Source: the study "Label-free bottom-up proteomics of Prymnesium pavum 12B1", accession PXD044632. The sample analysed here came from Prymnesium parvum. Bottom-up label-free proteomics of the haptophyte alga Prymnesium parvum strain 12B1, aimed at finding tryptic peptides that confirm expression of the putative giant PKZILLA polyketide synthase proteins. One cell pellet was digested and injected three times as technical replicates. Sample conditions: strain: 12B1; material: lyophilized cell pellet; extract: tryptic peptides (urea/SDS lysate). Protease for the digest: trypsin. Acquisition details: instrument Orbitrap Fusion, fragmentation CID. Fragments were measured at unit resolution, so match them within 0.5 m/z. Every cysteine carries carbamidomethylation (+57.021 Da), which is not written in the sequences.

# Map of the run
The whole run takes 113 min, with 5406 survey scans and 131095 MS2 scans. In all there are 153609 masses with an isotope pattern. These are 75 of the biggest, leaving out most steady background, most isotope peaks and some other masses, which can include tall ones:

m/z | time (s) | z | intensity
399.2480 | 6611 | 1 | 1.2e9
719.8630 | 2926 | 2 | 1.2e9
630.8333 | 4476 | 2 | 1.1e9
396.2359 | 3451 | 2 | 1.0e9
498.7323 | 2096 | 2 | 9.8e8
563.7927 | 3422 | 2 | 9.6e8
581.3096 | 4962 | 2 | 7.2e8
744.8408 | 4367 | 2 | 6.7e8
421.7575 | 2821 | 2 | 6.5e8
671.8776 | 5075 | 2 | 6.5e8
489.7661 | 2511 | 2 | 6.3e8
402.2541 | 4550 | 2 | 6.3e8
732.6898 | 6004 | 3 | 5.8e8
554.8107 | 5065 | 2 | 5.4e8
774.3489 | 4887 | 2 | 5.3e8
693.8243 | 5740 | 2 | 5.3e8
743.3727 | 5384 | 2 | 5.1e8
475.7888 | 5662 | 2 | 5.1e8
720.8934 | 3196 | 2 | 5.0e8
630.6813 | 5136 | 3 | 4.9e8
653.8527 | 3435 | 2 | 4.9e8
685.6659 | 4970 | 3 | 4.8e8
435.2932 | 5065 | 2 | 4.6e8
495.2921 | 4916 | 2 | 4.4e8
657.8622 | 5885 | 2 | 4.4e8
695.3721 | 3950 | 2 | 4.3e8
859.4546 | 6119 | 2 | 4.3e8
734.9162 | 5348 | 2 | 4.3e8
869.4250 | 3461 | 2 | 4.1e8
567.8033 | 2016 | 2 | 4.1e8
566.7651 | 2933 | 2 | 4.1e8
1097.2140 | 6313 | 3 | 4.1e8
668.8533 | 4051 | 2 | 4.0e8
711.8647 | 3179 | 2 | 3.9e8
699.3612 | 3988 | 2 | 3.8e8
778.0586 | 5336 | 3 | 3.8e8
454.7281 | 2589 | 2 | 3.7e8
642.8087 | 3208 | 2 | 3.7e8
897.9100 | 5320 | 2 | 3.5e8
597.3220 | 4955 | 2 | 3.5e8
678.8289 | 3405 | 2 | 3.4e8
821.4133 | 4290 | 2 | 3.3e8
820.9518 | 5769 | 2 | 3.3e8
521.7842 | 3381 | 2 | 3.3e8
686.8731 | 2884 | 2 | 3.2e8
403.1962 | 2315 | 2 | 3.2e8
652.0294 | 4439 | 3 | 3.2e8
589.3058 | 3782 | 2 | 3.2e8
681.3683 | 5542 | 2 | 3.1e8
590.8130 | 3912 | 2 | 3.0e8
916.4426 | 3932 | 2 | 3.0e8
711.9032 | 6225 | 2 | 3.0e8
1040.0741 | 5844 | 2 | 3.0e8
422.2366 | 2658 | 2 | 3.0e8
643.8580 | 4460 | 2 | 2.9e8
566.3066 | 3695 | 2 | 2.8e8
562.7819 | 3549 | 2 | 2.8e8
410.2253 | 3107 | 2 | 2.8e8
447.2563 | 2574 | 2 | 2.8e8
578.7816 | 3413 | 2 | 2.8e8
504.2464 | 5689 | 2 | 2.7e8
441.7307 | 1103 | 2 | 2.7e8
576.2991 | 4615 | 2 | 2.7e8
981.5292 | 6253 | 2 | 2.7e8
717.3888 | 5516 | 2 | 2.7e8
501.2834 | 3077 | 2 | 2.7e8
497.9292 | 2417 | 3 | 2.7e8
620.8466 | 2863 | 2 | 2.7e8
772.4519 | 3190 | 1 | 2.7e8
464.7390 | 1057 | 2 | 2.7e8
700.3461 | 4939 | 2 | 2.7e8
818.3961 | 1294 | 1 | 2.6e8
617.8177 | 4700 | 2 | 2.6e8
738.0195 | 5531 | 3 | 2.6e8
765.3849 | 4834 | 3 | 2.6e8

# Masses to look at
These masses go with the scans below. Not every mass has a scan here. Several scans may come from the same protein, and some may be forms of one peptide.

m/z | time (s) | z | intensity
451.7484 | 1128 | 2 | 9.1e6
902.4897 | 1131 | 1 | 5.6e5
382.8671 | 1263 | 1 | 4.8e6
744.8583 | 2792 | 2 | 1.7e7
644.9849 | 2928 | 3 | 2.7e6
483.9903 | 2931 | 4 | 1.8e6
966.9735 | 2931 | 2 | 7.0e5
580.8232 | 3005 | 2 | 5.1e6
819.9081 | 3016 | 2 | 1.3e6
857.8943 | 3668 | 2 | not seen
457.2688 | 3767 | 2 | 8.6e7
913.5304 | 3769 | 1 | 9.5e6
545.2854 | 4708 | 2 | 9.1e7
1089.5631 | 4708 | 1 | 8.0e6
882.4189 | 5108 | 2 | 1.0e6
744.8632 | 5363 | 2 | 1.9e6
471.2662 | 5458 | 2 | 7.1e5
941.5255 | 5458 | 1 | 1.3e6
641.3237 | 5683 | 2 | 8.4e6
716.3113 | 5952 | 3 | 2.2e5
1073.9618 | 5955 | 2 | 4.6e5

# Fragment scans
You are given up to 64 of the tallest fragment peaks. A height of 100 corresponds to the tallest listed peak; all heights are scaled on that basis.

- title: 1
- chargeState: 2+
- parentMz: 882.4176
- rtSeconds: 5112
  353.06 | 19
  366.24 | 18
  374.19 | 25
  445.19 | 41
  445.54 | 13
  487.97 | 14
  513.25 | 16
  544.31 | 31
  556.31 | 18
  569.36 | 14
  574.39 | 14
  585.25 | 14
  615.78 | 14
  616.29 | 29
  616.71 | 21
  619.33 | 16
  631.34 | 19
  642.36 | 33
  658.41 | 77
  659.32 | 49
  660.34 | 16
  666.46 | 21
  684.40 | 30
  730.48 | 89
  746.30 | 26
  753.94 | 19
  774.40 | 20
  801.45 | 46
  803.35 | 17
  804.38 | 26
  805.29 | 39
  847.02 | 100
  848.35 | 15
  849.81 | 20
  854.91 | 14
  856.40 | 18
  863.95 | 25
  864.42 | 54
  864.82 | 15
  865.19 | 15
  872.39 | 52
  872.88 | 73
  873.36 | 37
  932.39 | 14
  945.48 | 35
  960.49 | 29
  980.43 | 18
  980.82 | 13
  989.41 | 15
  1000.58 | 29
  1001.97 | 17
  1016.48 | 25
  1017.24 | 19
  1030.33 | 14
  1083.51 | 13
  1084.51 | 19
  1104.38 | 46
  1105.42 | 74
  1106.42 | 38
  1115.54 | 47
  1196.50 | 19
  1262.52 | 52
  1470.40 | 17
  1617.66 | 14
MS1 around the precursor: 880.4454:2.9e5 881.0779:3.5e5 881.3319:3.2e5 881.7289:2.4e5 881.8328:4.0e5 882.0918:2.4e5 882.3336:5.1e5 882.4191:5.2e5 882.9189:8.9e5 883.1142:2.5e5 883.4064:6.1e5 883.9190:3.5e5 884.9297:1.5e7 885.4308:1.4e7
Candidate: EQLMFDQAAGEVAQAR [99%]
Protein: Centrosomal protein of 162 kDa (AB1Y20_007827, A0AB34IUW9)
Interpreted peaks:
730.48: y7
864.42: a7
872.39: y9
1262.52: y12
1115.54: y11
801.45: y8
445.19: y4
945.48: b8-18
544.31: y5
1000.58: y10
746.30: b6-18
374.19: y3
1016.48: b9-18
631.34: b5-18
353.06: b3-18
753.94: y14^2

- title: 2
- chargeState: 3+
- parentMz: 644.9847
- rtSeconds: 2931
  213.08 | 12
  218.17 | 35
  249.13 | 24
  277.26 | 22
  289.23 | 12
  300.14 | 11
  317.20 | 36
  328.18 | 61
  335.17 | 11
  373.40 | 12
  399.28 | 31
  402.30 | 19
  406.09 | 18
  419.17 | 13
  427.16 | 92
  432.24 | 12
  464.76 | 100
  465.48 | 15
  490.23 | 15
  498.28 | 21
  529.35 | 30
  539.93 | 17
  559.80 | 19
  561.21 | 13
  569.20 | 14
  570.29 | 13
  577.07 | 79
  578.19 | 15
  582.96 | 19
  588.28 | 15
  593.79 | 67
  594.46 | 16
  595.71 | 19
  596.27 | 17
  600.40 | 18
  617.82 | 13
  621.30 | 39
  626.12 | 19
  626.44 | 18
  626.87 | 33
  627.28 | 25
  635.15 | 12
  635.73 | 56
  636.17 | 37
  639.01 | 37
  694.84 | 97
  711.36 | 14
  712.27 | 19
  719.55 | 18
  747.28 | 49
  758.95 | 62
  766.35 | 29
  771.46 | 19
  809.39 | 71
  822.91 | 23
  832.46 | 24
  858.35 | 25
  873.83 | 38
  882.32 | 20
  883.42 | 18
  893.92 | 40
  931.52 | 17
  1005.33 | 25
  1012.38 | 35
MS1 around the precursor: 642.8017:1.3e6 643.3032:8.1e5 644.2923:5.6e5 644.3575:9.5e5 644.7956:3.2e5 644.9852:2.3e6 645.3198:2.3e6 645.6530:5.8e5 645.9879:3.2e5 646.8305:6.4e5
Candidate: ADETKSDEELRQELAAK [99%]
Protein: Uncharacterized protein (AB1Y20_010634, A0AB34IQ97)
Interpreted peaks:
464.76: y8^2
694.84: y12^2
809.39: y14^2
593.79: y10^2
758.95: y13^2
747.28: b7
893.92: b16^2
621.30: y16^3
873.83: y15^2
639.01: precursor-18^3
218.17: y2
529.35: y9^2
766.35: b13^2
858.35: b15^2 or b8-18
1005.33: b9
822.91: b14^2
402.30: y4
559.80: b10^2
931.52: y16^2
289.23: y3

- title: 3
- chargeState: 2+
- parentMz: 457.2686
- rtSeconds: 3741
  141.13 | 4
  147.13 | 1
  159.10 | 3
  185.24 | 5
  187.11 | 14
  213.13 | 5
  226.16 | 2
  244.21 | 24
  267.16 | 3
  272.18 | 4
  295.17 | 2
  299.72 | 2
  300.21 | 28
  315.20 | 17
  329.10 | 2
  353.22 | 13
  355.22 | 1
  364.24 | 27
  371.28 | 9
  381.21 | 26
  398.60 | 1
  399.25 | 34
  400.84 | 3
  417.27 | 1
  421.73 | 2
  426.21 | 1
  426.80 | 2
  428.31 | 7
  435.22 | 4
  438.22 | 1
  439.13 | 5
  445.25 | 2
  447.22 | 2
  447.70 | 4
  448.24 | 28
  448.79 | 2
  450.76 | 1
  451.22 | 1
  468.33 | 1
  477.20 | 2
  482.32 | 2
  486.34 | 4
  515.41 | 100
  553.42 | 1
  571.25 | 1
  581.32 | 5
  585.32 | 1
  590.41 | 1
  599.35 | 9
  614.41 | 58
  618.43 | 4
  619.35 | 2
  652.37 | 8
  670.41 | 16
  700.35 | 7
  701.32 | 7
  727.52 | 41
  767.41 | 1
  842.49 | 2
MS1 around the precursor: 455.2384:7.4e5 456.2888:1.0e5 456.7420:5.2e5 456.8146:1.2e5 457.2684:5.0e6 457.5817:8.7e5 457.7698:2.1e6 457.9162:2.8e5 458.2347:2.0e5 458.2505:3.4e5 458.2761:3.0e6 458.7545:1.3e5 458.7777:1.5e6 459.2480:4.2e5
Candidate: ADLVSLAPK [99%]
Protein: Chloroplast light harvesting protein (AB1Y20_022771, A0AB34JK05)
Interpreted peaks:
515.41: y5
614.41: y6
727.52: y7
399.25: b4
300.21: b3
448.24: precursor-18^2
364.24: y7^2
381.21: b4-18
244.21: y2
315.20: y3
670.41: b7
187.11: b2
371.28: a4
599.35: b6
652.37: b7-18
428.31: y4
581.32: b6-18
486.34: b5
272.18: a3
159.10: a2
842.49: y8
226.16: y2-18
421.73: y8^2
147.13: y1

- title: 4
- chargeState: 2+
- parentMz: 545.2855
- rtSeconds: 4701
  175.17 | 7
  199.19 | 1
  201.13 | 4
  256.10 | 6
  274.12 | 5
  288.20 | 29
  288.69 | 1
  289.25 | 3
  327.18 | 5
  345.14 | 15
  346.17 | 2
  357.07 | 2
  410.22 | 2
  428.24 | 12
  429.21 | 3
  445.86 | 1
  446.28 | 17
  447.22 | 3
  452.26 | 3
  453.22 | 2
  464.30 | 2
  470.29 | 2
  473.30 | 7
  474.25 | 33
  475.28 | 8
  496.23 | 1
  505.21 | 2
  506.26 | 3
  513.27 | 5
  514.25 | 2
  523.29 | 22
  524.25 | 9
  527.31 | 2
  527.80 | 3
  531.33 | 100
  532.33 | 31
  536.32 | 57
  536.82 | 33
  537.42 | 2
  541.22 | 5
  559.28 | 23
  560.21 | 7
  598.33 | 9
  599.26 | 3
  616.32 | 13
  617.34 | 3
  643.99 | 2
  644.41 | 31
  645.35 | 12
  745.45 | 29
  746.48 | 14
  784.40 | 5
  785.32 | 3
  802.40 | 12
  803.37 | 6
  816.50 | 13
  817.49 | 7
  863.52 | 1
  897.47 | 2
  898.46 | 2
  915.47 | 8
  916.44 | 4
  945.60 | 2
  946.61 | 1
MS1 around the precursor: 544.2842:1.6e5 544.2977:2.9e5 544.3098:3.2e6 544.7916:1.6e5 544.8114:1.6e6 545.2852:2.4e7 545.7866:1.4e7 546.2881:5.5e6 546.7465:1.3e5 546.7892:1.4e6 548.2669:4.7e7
Candidate: GSEATIGWLR [99%]
Protein: Chloroplast light harvesting protein (AB1Y20_022771, A0AB34JK05)
Interpreted peaks:
531.33: y4
536.32: precursor-18^2
474.25: y3
532.33: y4+i
644.41: y5
745.45: y6
288.20: y2
559.28: b6
446.28: b5
345.14: b4
746.48: y6+i
616.32: b7
816.50: y7
645.35: y5+i
802.40: b8
428.24: b5-18
598.33: b7-18
475.28: y3+i
915.47: b9
473.30: y8^2
817.49: y7+i
560.21: b6+i
175.17: y1
256.10: b3-18
803.37: b8+i
513.27: y4-18
541.22: b6-18
327.18: b4-18
274.12: b3
784.40: b8-18
916.44: b9+i
447.22: b5+i
617.34: b7+i
599.26: b7-18+i
785.32: b8-18+i
897.47: b9-18

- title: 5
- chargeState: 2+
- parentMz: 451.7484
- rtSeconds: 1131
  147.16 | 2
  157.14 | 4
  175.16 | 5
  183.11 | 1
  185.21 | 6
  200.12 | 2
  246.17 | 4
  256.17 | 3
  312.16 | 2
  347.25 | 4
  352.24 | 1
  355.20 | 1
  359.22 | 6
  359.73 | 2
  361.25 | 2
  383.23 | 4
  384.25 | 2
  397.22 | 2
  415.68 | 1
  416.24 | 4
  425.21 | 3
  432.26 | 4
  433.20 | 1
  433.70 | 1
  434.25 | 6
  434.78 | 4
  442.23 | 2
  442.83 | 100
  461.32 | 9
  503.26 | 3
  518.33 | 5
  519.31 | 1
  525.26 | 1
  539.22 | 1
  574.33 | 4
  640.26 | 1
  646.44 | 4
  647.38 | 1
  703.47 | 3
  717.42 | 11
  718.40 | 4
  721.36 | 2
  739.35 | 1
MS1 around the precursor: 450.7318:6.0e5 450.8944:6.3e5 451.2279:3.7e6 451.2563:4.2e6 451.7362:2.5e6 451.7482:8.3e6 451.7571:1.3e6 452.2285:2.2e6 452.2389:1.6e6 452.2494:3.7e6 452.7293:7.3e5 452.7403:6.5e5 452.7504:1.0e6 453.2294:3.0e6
Candidate: QAELNTVK [98%]
Protein: Uncharacterized protein (AB1Y20_010634, A0AB34IQ97)
Interpreted peaks:
442.83: precursor-18^2
461.32: y4
574.33: y5
347.25: y3
246.17: y2
425.21: b4-17
703.47: y6
442.23: b4
312.16: b3-17
147.16: y1

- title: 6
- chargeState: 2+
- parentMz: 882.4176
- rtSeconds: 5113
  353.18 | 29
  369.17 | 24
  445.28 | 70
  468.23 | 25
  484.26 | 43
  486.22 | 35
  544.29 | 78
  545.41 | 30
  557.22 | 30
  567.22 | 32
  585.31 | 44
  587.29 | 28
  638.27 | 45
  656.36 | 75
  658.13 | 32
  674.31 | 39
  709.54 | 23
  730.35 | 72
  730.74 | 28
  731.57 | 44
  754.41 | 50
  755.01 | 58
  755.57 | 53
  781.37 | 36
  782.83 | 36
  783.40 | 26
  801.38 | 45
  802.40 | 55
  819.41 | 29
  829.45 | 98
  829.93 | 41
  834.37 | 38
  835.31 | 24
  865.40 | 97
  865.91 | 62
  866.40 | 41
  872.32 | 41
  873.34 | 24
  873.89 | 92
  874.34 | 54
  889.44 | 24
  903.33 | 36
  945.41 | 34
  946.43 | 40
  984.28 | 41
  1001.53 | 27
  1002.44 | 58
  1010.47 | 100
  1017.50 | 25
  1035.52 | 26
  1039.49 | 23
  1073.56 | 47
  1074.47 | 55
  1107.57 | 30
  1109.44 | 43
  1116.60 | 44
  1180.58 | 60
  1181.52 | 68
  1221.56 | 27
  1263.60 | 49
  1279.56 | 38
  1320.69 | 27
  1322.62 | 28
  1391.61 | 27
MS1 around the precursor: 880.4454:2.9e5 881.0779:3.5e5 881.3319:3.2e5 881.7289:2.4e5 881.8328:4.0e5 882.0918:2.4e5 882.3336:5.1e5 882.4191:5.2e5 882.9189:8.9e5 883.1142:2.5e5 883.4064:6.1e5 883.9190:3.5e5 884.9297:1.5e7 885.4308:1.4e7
Same precursor as scan 1 and at about the same time. Recurring here: scan 1's y4, y5, y7, y8 and y9.
Candidate: EQLMFDQAAGEVAQAR [90%]
Protein: Centrosomal protein of 162 kDa (AB1Y20_007827, A0AB34IUW9)
Interpreted peaks:
544.29: y5
730.35: y7
445.28: y4
801.38: y8
484.26: b4-18
872.32: y9
545.41: y5+i
353.18: b3-18
783.40: y8-18
1017.50: b9-17

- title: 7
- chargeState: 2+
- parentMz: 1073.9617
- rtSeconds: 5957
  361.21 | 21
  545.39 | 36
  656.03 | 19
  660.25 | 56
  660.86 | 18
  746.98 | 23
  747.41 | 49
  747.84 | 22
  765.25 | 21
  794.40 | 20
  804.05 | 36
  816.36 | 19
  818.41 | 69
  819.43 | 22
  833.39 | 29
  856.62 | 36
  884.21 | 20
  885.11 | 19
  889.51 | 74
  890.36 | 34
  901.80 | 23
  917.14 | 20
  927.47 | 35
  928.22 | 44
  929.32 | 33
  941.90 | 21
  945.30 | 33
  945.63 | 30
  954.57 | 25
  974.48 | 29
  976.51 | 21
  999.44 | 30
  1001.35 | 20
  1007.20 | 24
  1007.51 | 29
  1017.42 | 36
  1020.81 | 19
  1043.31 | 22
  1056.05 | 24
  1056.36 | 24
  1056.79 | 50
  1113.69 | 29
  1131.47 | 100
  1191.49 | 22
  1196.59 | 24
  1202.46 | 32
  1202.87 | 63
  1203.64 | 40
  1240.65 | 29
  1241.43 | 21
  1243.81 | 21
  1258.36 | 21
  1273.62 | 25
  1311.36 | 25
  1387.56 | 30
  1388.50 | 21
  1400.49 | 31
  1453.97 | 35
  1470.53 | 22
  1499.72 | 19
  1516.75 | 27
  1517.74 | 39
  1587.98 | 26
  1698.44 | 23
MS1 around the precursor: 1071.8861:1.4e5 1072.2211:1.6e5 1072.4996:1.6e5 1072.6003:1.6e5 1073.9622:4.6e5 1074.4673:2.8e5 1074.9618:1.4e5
Candidate: EWEDAENAANQAASDLADAR [99%]
Protein: Centrosomal protein of 162 kDa (AB1Y20_007827, A0AB34IUW9)
Interpreted peaks:
1131.47: y11
889.51: y9
818.41: y8
1202.87: y12
660.25: y6
747.41: y7
928.22: b8-17
545.39: y5
1017.42: y10
890.36: y9+i
929.32: b8-17+i
945.30: b8
1400.49: b13
1387.56: y14
1516.75: y15
1273.62: y13
1311.36: b12-18
819.43: y8+i
1470.53: b14-17
361.21: y3
1258.36: b11
1388.50: y14+i
794.40: y16^2
1499.72: y15-17

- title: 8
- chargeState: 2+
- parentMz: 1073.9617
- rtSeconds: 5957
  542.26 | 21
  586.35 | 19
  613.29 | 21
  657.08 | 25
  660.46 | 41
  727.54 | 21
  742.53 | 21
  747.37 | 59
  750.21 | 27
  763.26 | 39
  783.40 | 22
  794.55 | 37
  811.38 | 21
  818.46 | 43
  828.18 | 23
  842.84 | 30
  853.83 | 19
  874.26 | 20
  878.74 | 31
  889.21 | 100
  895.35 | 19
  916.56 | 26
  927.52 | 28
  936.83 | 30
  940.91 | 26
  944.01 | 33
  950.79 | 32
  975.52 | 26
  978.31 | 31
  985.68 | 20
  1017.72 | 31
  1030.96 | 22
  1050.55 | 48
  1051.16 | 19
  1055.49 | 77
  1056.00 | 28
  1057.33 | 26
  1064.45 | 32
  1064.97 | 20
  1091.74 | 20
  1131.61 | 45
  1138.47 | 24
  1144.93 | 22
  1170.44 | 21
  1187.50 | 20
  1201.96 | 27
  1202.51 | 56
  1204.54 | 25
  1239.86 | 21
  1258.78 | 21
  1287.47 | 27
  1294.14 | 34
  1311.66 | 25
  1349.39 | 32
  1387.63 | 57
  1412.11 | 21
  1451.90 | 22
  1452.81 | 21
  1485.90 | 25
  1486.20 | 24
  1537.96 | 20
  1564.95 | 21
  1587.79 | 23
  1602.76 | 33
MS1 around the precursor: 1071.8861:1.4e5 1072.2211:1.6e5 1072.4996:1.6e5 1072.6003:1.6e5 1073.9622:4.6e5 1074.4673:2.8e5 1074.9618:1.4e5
Same precursor as scan 7 and at about the same time. The peaks in common include that scan's y7, y8, y9, y10, y11, y12, y14 and y16^2.
Candidate: EWEDAENAANQAASDLADAR [99%]
Protein: Centrosomal protein of 162 kDa (AB1Y20_007827, A0AB34IUW9)
Interpreted peaks:
889.21: y9
747.37: y7
1387.63: y14
1202.51: y12
1131.61: y11
818.46: y8
660.46: y6
794.55: y16^2
1602.76: b15
1017.72: y10
927.52: b8-18
916.56: y18^2
1311.66: b12-18
1587.79: y16
613.29: b5-18
542.26: b4-18
1064.97: precursor-18^2
874.26: b7

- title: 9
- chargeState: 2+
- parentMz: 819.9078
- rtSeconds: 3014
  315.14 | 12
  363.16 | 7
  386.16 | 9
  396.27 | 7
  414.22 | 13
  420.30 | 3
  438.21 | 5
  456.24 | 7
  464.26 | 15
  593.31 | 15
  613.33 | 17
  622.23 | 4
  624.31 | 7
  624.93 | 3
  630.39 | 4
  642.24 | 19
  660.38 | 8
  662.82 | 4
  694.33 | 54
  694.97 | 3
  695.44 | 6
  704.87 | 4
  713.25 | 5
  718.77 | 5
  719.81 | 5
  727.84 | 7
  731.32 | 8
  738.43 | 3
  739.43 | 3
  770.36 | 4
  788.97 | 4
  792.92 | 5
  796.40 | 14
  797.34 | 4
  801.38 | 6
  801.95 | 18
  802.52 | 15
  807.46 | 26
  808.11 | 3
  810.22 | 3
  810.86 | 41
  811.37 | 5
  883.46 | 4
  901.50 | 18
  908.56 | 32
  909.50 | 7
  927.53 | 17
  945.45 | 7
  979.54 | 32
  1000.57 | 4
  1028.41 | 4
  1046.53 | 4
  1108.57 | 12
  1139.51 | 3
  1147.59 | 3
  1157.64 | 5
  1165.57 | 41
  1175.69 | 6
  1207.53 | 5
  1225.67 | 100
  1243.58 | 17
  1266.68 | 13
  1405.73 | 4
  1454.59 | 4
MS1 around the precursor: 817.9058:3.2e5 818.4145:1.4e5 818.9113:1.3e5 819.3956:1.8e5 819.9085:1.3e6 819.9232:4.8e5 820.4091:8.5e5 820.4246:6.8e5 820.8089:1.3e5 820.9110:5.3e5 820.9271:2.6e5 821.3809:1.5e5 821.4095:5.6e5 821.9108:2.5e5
Candidate: LASTTGEATLTETTSR [99%]
Protein: Centrosomal protein of 162 kDa (AB1Y20_007827, A0AB34IUW9)
Interpreted peaks:
694.33: y6
810.86: precursor-18^2
1165.57: y11
908.56: y8
979.54: y9
807.46: y7
642.24: b7-18
927.53: b10-18
464.26: y4
593.31: y5
1266.68: y12
1108.57: y10
660.38: b7
731.32: b8
945.45: b10
456.24: b5-18
363.16: y3
727.84: y14^2
909.50: y8+i
1175.69: b12
1157.64: b12-18
1046.53: b11

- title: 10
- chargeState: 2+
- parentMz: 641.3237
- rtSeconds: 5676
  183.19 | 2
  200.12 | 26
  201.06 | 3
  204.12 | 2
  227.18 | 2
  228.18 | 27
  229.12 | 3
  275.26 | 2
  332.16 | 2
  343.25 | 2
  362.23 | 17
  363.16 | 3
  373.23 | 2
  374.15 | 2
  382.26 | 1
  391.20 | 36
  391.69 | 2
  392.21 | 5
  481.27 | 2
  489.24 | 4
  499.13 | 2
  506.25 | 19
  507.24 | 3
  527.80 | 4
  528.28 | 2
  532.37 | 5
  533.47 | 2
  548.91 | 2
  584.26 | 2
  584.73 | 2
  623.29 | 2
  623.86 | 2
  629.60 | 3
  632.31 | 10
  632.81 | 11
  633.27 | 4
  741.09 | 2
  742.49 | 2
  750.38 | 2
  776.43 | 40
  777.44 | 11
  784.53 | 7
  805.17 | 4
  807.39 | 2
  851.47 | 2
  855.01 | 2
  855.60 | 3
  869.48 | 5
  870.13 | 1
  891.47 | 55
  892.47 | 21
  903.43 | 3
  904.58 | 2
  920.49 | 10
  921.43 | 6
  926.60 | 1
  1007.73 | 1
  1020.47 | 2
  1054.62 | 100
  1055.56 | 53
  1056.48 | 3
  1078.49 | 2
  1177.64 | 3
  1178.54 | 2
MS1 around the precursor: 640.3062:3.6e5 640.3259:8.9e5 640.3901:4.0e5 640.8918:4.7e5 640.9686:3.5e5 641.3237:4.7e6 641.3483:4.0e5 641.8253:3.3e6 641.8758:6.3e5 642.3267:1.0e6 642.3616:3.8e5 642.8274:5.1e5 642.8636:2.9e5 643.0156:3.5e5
Candidate: NLYDPFGLSAGK [99%]
Protein: Chloroplast light harvesting protein (AB1Y20_022771, A0AB34JK05)
Interpreted peaks:
1054.62: y10
891.47: y9
1055.56: y10+i
776.43: y8
391.20: b3
228.18: b2
200.12: a2
892.47: y9+i
506.25: b4
362.23: y4
777.44: y8+i
632.31: precursor-18^2
920.49: b8
921.43: b8+i
532.37: y6
527.80: y10^2
489.24: b4-17
507.24: b4+i
903.43: b8-17
374.15: b3-17
584.26: y11^2
750.38: b6
1078.49: b10
373.23: b3-18
204.12: y2
533.47: y6+i
807.39: b7

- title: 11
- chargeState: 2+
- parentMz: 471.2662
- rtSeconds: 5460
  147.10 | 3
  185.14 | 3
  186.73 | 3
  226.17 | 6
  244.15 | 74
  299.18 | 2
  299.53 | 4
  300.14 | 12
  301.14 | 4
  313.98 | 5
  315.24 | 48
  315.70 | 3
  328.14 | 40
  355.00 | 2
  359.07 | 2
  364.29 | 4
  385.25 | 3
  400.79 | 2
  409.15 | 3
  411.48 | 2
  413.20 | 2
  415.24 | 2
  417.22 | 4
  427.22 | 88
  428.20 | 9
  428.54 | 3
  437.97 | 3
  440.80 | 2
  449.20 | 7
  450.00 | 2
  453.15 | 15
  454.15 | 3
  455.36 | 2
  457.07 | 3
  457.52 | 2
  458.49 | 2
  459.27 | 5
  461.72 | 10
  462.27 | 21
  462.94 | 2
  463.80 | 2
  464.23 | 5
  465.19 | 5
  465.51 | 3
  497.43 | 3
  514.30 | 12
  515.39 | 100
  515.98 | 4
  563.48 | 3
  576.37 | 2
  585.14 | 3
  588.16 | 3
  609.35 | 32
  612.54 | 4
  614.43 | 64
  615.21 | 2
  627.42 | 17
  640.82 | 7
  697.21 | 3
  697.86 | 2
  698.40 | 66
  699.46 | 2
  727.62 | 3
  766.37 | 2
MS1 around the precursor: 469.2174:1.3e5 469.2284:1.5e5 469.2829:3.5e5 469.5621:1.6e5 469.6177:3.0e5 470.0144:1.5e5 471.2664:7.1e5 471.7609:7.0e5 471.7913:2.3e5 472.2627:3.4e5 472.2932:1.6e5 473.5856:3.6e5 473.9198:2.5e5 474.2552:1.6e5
Compared with scan 3, this peptide measures about 28.00 Da heavier. Shared peaks include that scan's y1, y2, y3, y5 and y6. Shifted by that mass: scan 3's b3 to 328.14, b4 to 427.22, b5 to 514.30, b6 to 627.42, b7 to 698.40.
Candidate: (fo)-ADLVSLAPK [90%]
Protein: Chloroplast light harvesting protein (AB1Y20_022771, A0AB34JK05)
Interpreted peaks:
515.39: y5
427.22: b4
244.15: y2
698.40: b7
614.43: y6
315.24: y3
328.14: b3
609.35: b6-18
462.27: precursor-18^2
627.42: b6
514.30: b5
300.14: a3
428.20: b4+i
226.17: y2-18
497.43: y5-18
147.10: y1
409.15: b4-18
699.46: b7+i

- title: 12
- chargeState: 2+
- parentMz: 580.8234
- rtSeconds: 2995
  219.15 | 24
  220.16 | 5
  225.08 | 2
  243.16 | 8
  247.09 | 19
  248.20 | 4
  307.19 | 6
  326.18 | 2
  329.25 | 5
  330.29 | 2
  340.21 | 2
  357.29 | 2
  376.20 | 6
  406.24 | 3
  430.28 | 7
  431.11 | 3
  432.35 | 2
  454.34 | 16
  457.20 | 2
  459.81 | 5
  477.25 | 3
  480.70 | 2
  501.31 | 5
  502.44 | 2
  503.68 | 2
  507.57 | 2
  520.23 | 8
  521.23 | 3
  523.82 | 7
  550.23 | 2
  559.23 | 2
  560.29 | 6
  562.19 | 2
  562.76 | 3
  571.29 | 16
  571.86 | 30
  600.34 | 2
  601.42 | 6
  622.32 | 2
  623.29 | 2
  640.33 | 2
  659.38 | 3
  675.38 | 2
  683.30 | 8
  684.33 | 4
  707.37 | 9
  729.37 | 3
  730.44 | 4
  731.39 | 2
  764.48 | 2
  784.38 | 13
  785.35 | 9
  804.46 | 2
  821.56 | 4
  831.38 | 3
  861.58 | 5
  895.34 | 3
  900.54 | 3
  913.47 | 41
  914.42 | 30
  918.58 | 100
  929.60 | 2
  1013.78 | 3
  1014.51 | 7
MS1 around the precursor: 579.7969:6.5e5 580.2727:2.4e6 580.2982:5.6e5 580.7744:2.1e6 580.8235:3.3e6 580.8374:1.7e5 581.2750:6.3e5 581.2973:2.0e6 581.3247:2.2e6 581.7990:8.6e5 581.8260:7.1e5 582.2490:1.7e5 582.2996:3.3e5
Candidate: GGKPGYFPPLK [99%]
Protein: Chloroplast light harvesting protein (AB1Y20_022771, A0AB34JK05)
Interpreted peaks:
918.58: y8
571.86: precursor-18^2
454.34: y4
707.37: b7
243.16: b3
1014.51: b10
523.82: y9^2
601.42: y5
560.29: b6
459.81: y8^2
821.56: y7
900.54: y8-18
357.29: y3
764.48: y6
225.08: b3-18

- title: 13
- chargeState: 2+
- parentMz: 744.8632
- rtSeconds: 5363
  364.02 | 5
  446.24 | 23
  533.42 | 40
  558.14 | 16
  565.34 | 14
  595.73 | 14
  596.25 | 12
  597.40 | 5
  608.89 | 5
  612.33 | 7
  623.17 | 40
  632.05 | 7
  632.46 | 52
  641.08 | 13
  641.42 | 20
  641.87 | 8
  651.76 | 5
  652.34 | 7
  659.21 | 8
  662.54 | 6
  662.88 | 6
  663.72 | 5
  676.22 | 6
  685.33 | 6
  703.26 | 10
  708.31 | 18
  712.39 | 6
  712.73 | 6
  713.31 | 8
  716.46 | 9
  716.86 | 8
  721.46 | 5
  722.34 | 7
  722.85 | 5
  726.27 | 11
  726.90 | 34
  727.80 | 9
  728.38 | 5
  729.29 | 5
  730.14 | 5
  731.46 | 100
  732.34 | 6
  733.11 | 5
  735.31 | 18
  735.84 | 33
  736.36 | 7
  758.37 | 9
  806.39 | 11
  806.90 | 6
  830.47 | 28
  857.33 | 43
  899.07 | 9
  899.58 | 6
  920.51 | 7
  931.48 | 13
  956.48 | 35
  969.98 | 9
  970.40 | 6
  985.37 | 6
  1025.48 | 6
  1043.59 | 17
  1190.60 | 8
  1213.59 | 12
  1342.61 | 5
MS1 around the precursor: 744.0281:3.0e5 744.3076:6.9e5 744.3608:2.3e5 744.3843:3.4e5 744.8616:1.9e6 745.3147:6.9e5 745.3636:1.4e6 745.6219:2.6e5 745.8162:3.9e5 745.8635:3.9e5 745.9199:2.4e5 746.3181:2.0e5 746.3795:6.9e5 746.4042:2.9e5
Candidate: no reliable match

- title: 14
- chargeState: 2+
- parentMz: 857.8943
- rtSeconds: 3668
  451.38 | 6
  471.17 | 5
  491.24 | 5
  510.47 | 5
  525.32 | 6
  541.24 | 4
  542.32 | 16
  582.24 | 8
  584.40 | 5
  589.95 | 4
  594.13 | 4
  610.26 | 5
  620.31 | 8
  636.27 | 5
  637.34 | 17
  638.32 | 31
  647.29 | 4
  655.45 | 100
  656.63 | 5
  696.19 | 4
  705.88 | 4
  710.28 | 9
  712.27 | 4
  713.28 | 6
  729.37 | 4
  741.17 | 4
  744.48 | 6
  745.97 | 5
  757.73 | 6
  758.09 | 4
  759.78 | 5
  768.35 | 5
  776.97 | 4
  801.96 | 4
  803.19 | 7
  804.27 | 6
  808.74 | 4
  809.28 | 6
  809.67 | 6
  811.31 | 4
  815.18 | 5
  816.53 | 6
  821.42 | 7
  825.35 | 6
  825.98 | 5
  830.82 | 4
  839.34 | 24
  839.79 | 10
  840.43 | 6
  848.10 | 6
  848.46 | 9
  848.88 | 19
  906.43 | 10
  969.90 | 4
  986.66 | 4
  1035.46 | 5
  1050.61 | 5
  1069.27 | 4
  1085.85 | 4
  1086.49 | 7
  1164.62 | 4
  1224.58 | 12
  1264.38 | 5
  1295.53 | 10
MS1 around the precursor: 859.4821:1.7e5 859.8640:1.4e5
Candidate: AGQYASSQIVQMSGCK [99%]
Protein: Adenosine kinase (AB1Y20_000213, A0AB34K484)
Interpreted peaks:
848.88: precursor-18^2
637.34: a7
1224.58: y11
1295.53: y12
906.43: b9
710.28: y6
582.24: y5
809.28: y7
491.24: b5
647.29: b7-18

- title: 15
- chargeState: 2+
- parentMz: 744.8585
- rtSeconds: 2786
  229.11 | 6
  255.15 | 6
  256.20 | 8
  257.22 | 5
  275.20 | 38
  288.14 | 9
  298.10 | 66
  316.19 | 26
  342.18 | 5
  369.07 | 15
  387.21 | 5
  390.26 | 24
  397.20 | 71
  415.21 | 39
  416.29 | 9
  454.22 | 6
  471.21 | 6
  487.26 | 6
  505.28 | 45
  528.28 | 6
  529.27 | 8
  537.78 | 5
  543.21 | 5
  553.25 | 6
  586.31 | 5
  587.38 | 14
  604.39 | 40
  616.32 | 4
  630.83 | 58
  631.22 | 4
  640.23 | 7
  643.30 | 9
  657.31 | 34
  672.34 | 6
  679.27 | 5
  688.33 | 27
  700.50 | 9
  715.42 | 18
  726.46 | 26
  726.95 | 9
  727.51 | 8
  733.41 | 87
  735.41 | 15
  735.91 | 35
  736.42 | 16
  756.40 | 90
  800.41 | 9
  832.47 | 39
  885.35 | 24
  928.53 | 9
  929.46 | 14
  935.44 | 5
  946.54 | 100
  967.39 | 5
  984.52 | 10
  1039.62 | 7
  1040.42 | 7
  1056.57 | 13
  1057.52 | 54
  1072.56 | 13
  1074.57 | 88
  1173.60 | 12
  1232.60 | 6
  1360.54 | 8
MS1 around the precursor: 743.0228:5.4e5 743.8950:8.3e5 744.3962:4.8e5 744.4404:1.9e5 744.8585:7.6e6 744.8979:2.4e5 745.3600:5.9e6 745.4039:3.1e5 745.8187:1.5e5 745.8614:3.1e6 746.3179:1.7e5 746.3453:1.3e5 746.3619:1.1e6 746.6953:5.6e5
Candidate: (ac)-ADSVQNVEVDDKK [99%]
Protein: Uncharacterized protein (AB1Y20_010634, A0AB34IQ97)
Interpreted peaks:
946.54: y8
756.40: b7
1074.57: y9
733.41: y6
397.20: b4-18
298.10: b3-18
630.83: y11^2
1057.52: y9-17
505.28: y4
604.39: y5
415.21: b4
832.47: y7
275.20: y2
735.91: precursor-18^2
657.31: b6
688.33: y12^2
316.19: b3
390.26: y3
885.35: b8
715.42: y6-18
929.46: y8-17
587.38: y5-17 or y10^2
1056.57: y9-18
1173.60: y10
984.52: b9
416.29: b4+i
288.14: a3
928.53: y8-18
640.23: b6-17
229.11: b2
487.26: y4-18
537.78: y9^2
543.21: b5
387.21: a4
967.39: b9-17
586.31: y5-18

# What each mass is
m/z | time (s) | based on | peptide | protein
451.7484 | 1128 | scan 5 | QAELNTVK | Uncharacterized protein (A0AB34IQ97)
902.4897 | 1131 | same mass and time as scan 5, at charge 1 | QAELNTVK | Uncharacterized protein (A0AB34IQ97)
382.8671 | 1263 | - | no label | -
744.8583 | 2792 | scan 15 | (ac)-ADSVQNVEVDDKK | Uncharacterized protein (A0AB34IQ97)
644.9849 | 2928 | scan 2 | ADETKSDEELRQELAAK | Uncharacterized protein (A0AB34IQ97)
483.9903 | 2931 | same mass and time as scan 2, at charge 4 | ADETKSDEELRQELAAK | Uncharacterized protein (A0AB34IQ97)
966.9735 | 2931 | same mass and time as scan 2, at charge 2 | ADETKSDEELRQELAAK | Uncharacterized protein (A0AB34IQ97)
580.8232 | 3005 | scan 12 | GGKPGYFPPLK | Chloroplast light harvesting protein (A0AB34JK05)
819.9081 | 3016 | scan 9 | LASTTGEATLTETTSR | Centrosomal protein of 162 kDa (A0AB34IUW9)
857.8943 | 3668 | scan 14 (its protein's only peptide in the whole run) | AGQYASSQIVQMSGCK | Adenosine kinase (A0AB34K484) (rests on one peptide)
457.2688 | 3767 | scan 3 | ADLVSLAPK | Chloroplast light harvesting protein (A0AB34JK05)
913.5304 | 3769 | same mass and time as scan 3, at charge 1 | ADLVSLAPK | Chloroplast light harvesting protein (A0AB34JK05)
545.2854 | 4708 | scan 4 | GSEATIGWLR | Chloroplast light harvesting protein (A0AB34JK05)
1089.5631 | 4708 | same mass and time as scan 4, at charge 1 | GSEATIGWLR | Chloroplast light harvesting protein (A0AB34JK05)
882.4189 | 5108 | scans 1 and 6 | EQLMFDQAAGEVAQAR | Centrosomal protein of 162 kDa (A0AB34IUW9)
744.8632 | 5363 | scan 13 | no label | -
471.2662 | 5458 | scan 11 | (fo)-ADLVSLAPK | Chloroplast light harvesting protein (A0AB34JK05)
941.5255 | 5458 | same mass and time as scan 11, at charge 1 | (fo)-ADLVSLAPK | Chloroplast light harvesting protein (A0AB34JK05)
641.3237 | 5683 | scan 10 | NLYDPFGLSAGK | Chloroplast light harvesting protein (A0AB34JK05)
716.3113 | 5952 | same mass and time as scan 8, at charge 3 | EWEDAENAANQAASDLADAR | Centrosomal protein of 162 kDa (A0AB34IUW9)
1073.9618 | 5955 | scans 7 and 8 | EWEDAENAANQAASDLADAR | Centrosomal protein of 162 kDa (A0AB34IUW9)

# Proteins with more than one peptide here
- Scans 1, 6, 7, 8 and 9: 3 peptides of Centrosomal protein of 162 kDa (AB1Y20_007827, A0AB34IUW9). These scans cover residues 102-117, 277-292 and 387-406 of its 578 residues.
- Scans 2, 5 and 15: 3 peptides of Uncharacterized protein (AB1Y20_010634, A0AB34IQ97). These scans cover residues 2-14 and 20-44 of its 157 residues.
- Scans 3, 4, 10, 11 and 12: 4 peptides of Chloroplast light harvesting protein (AB1Y20_022771, A0AB34JK05). These scans cover residues 32-40, 62-71, 157-167 and 179-190 of its 270 residues.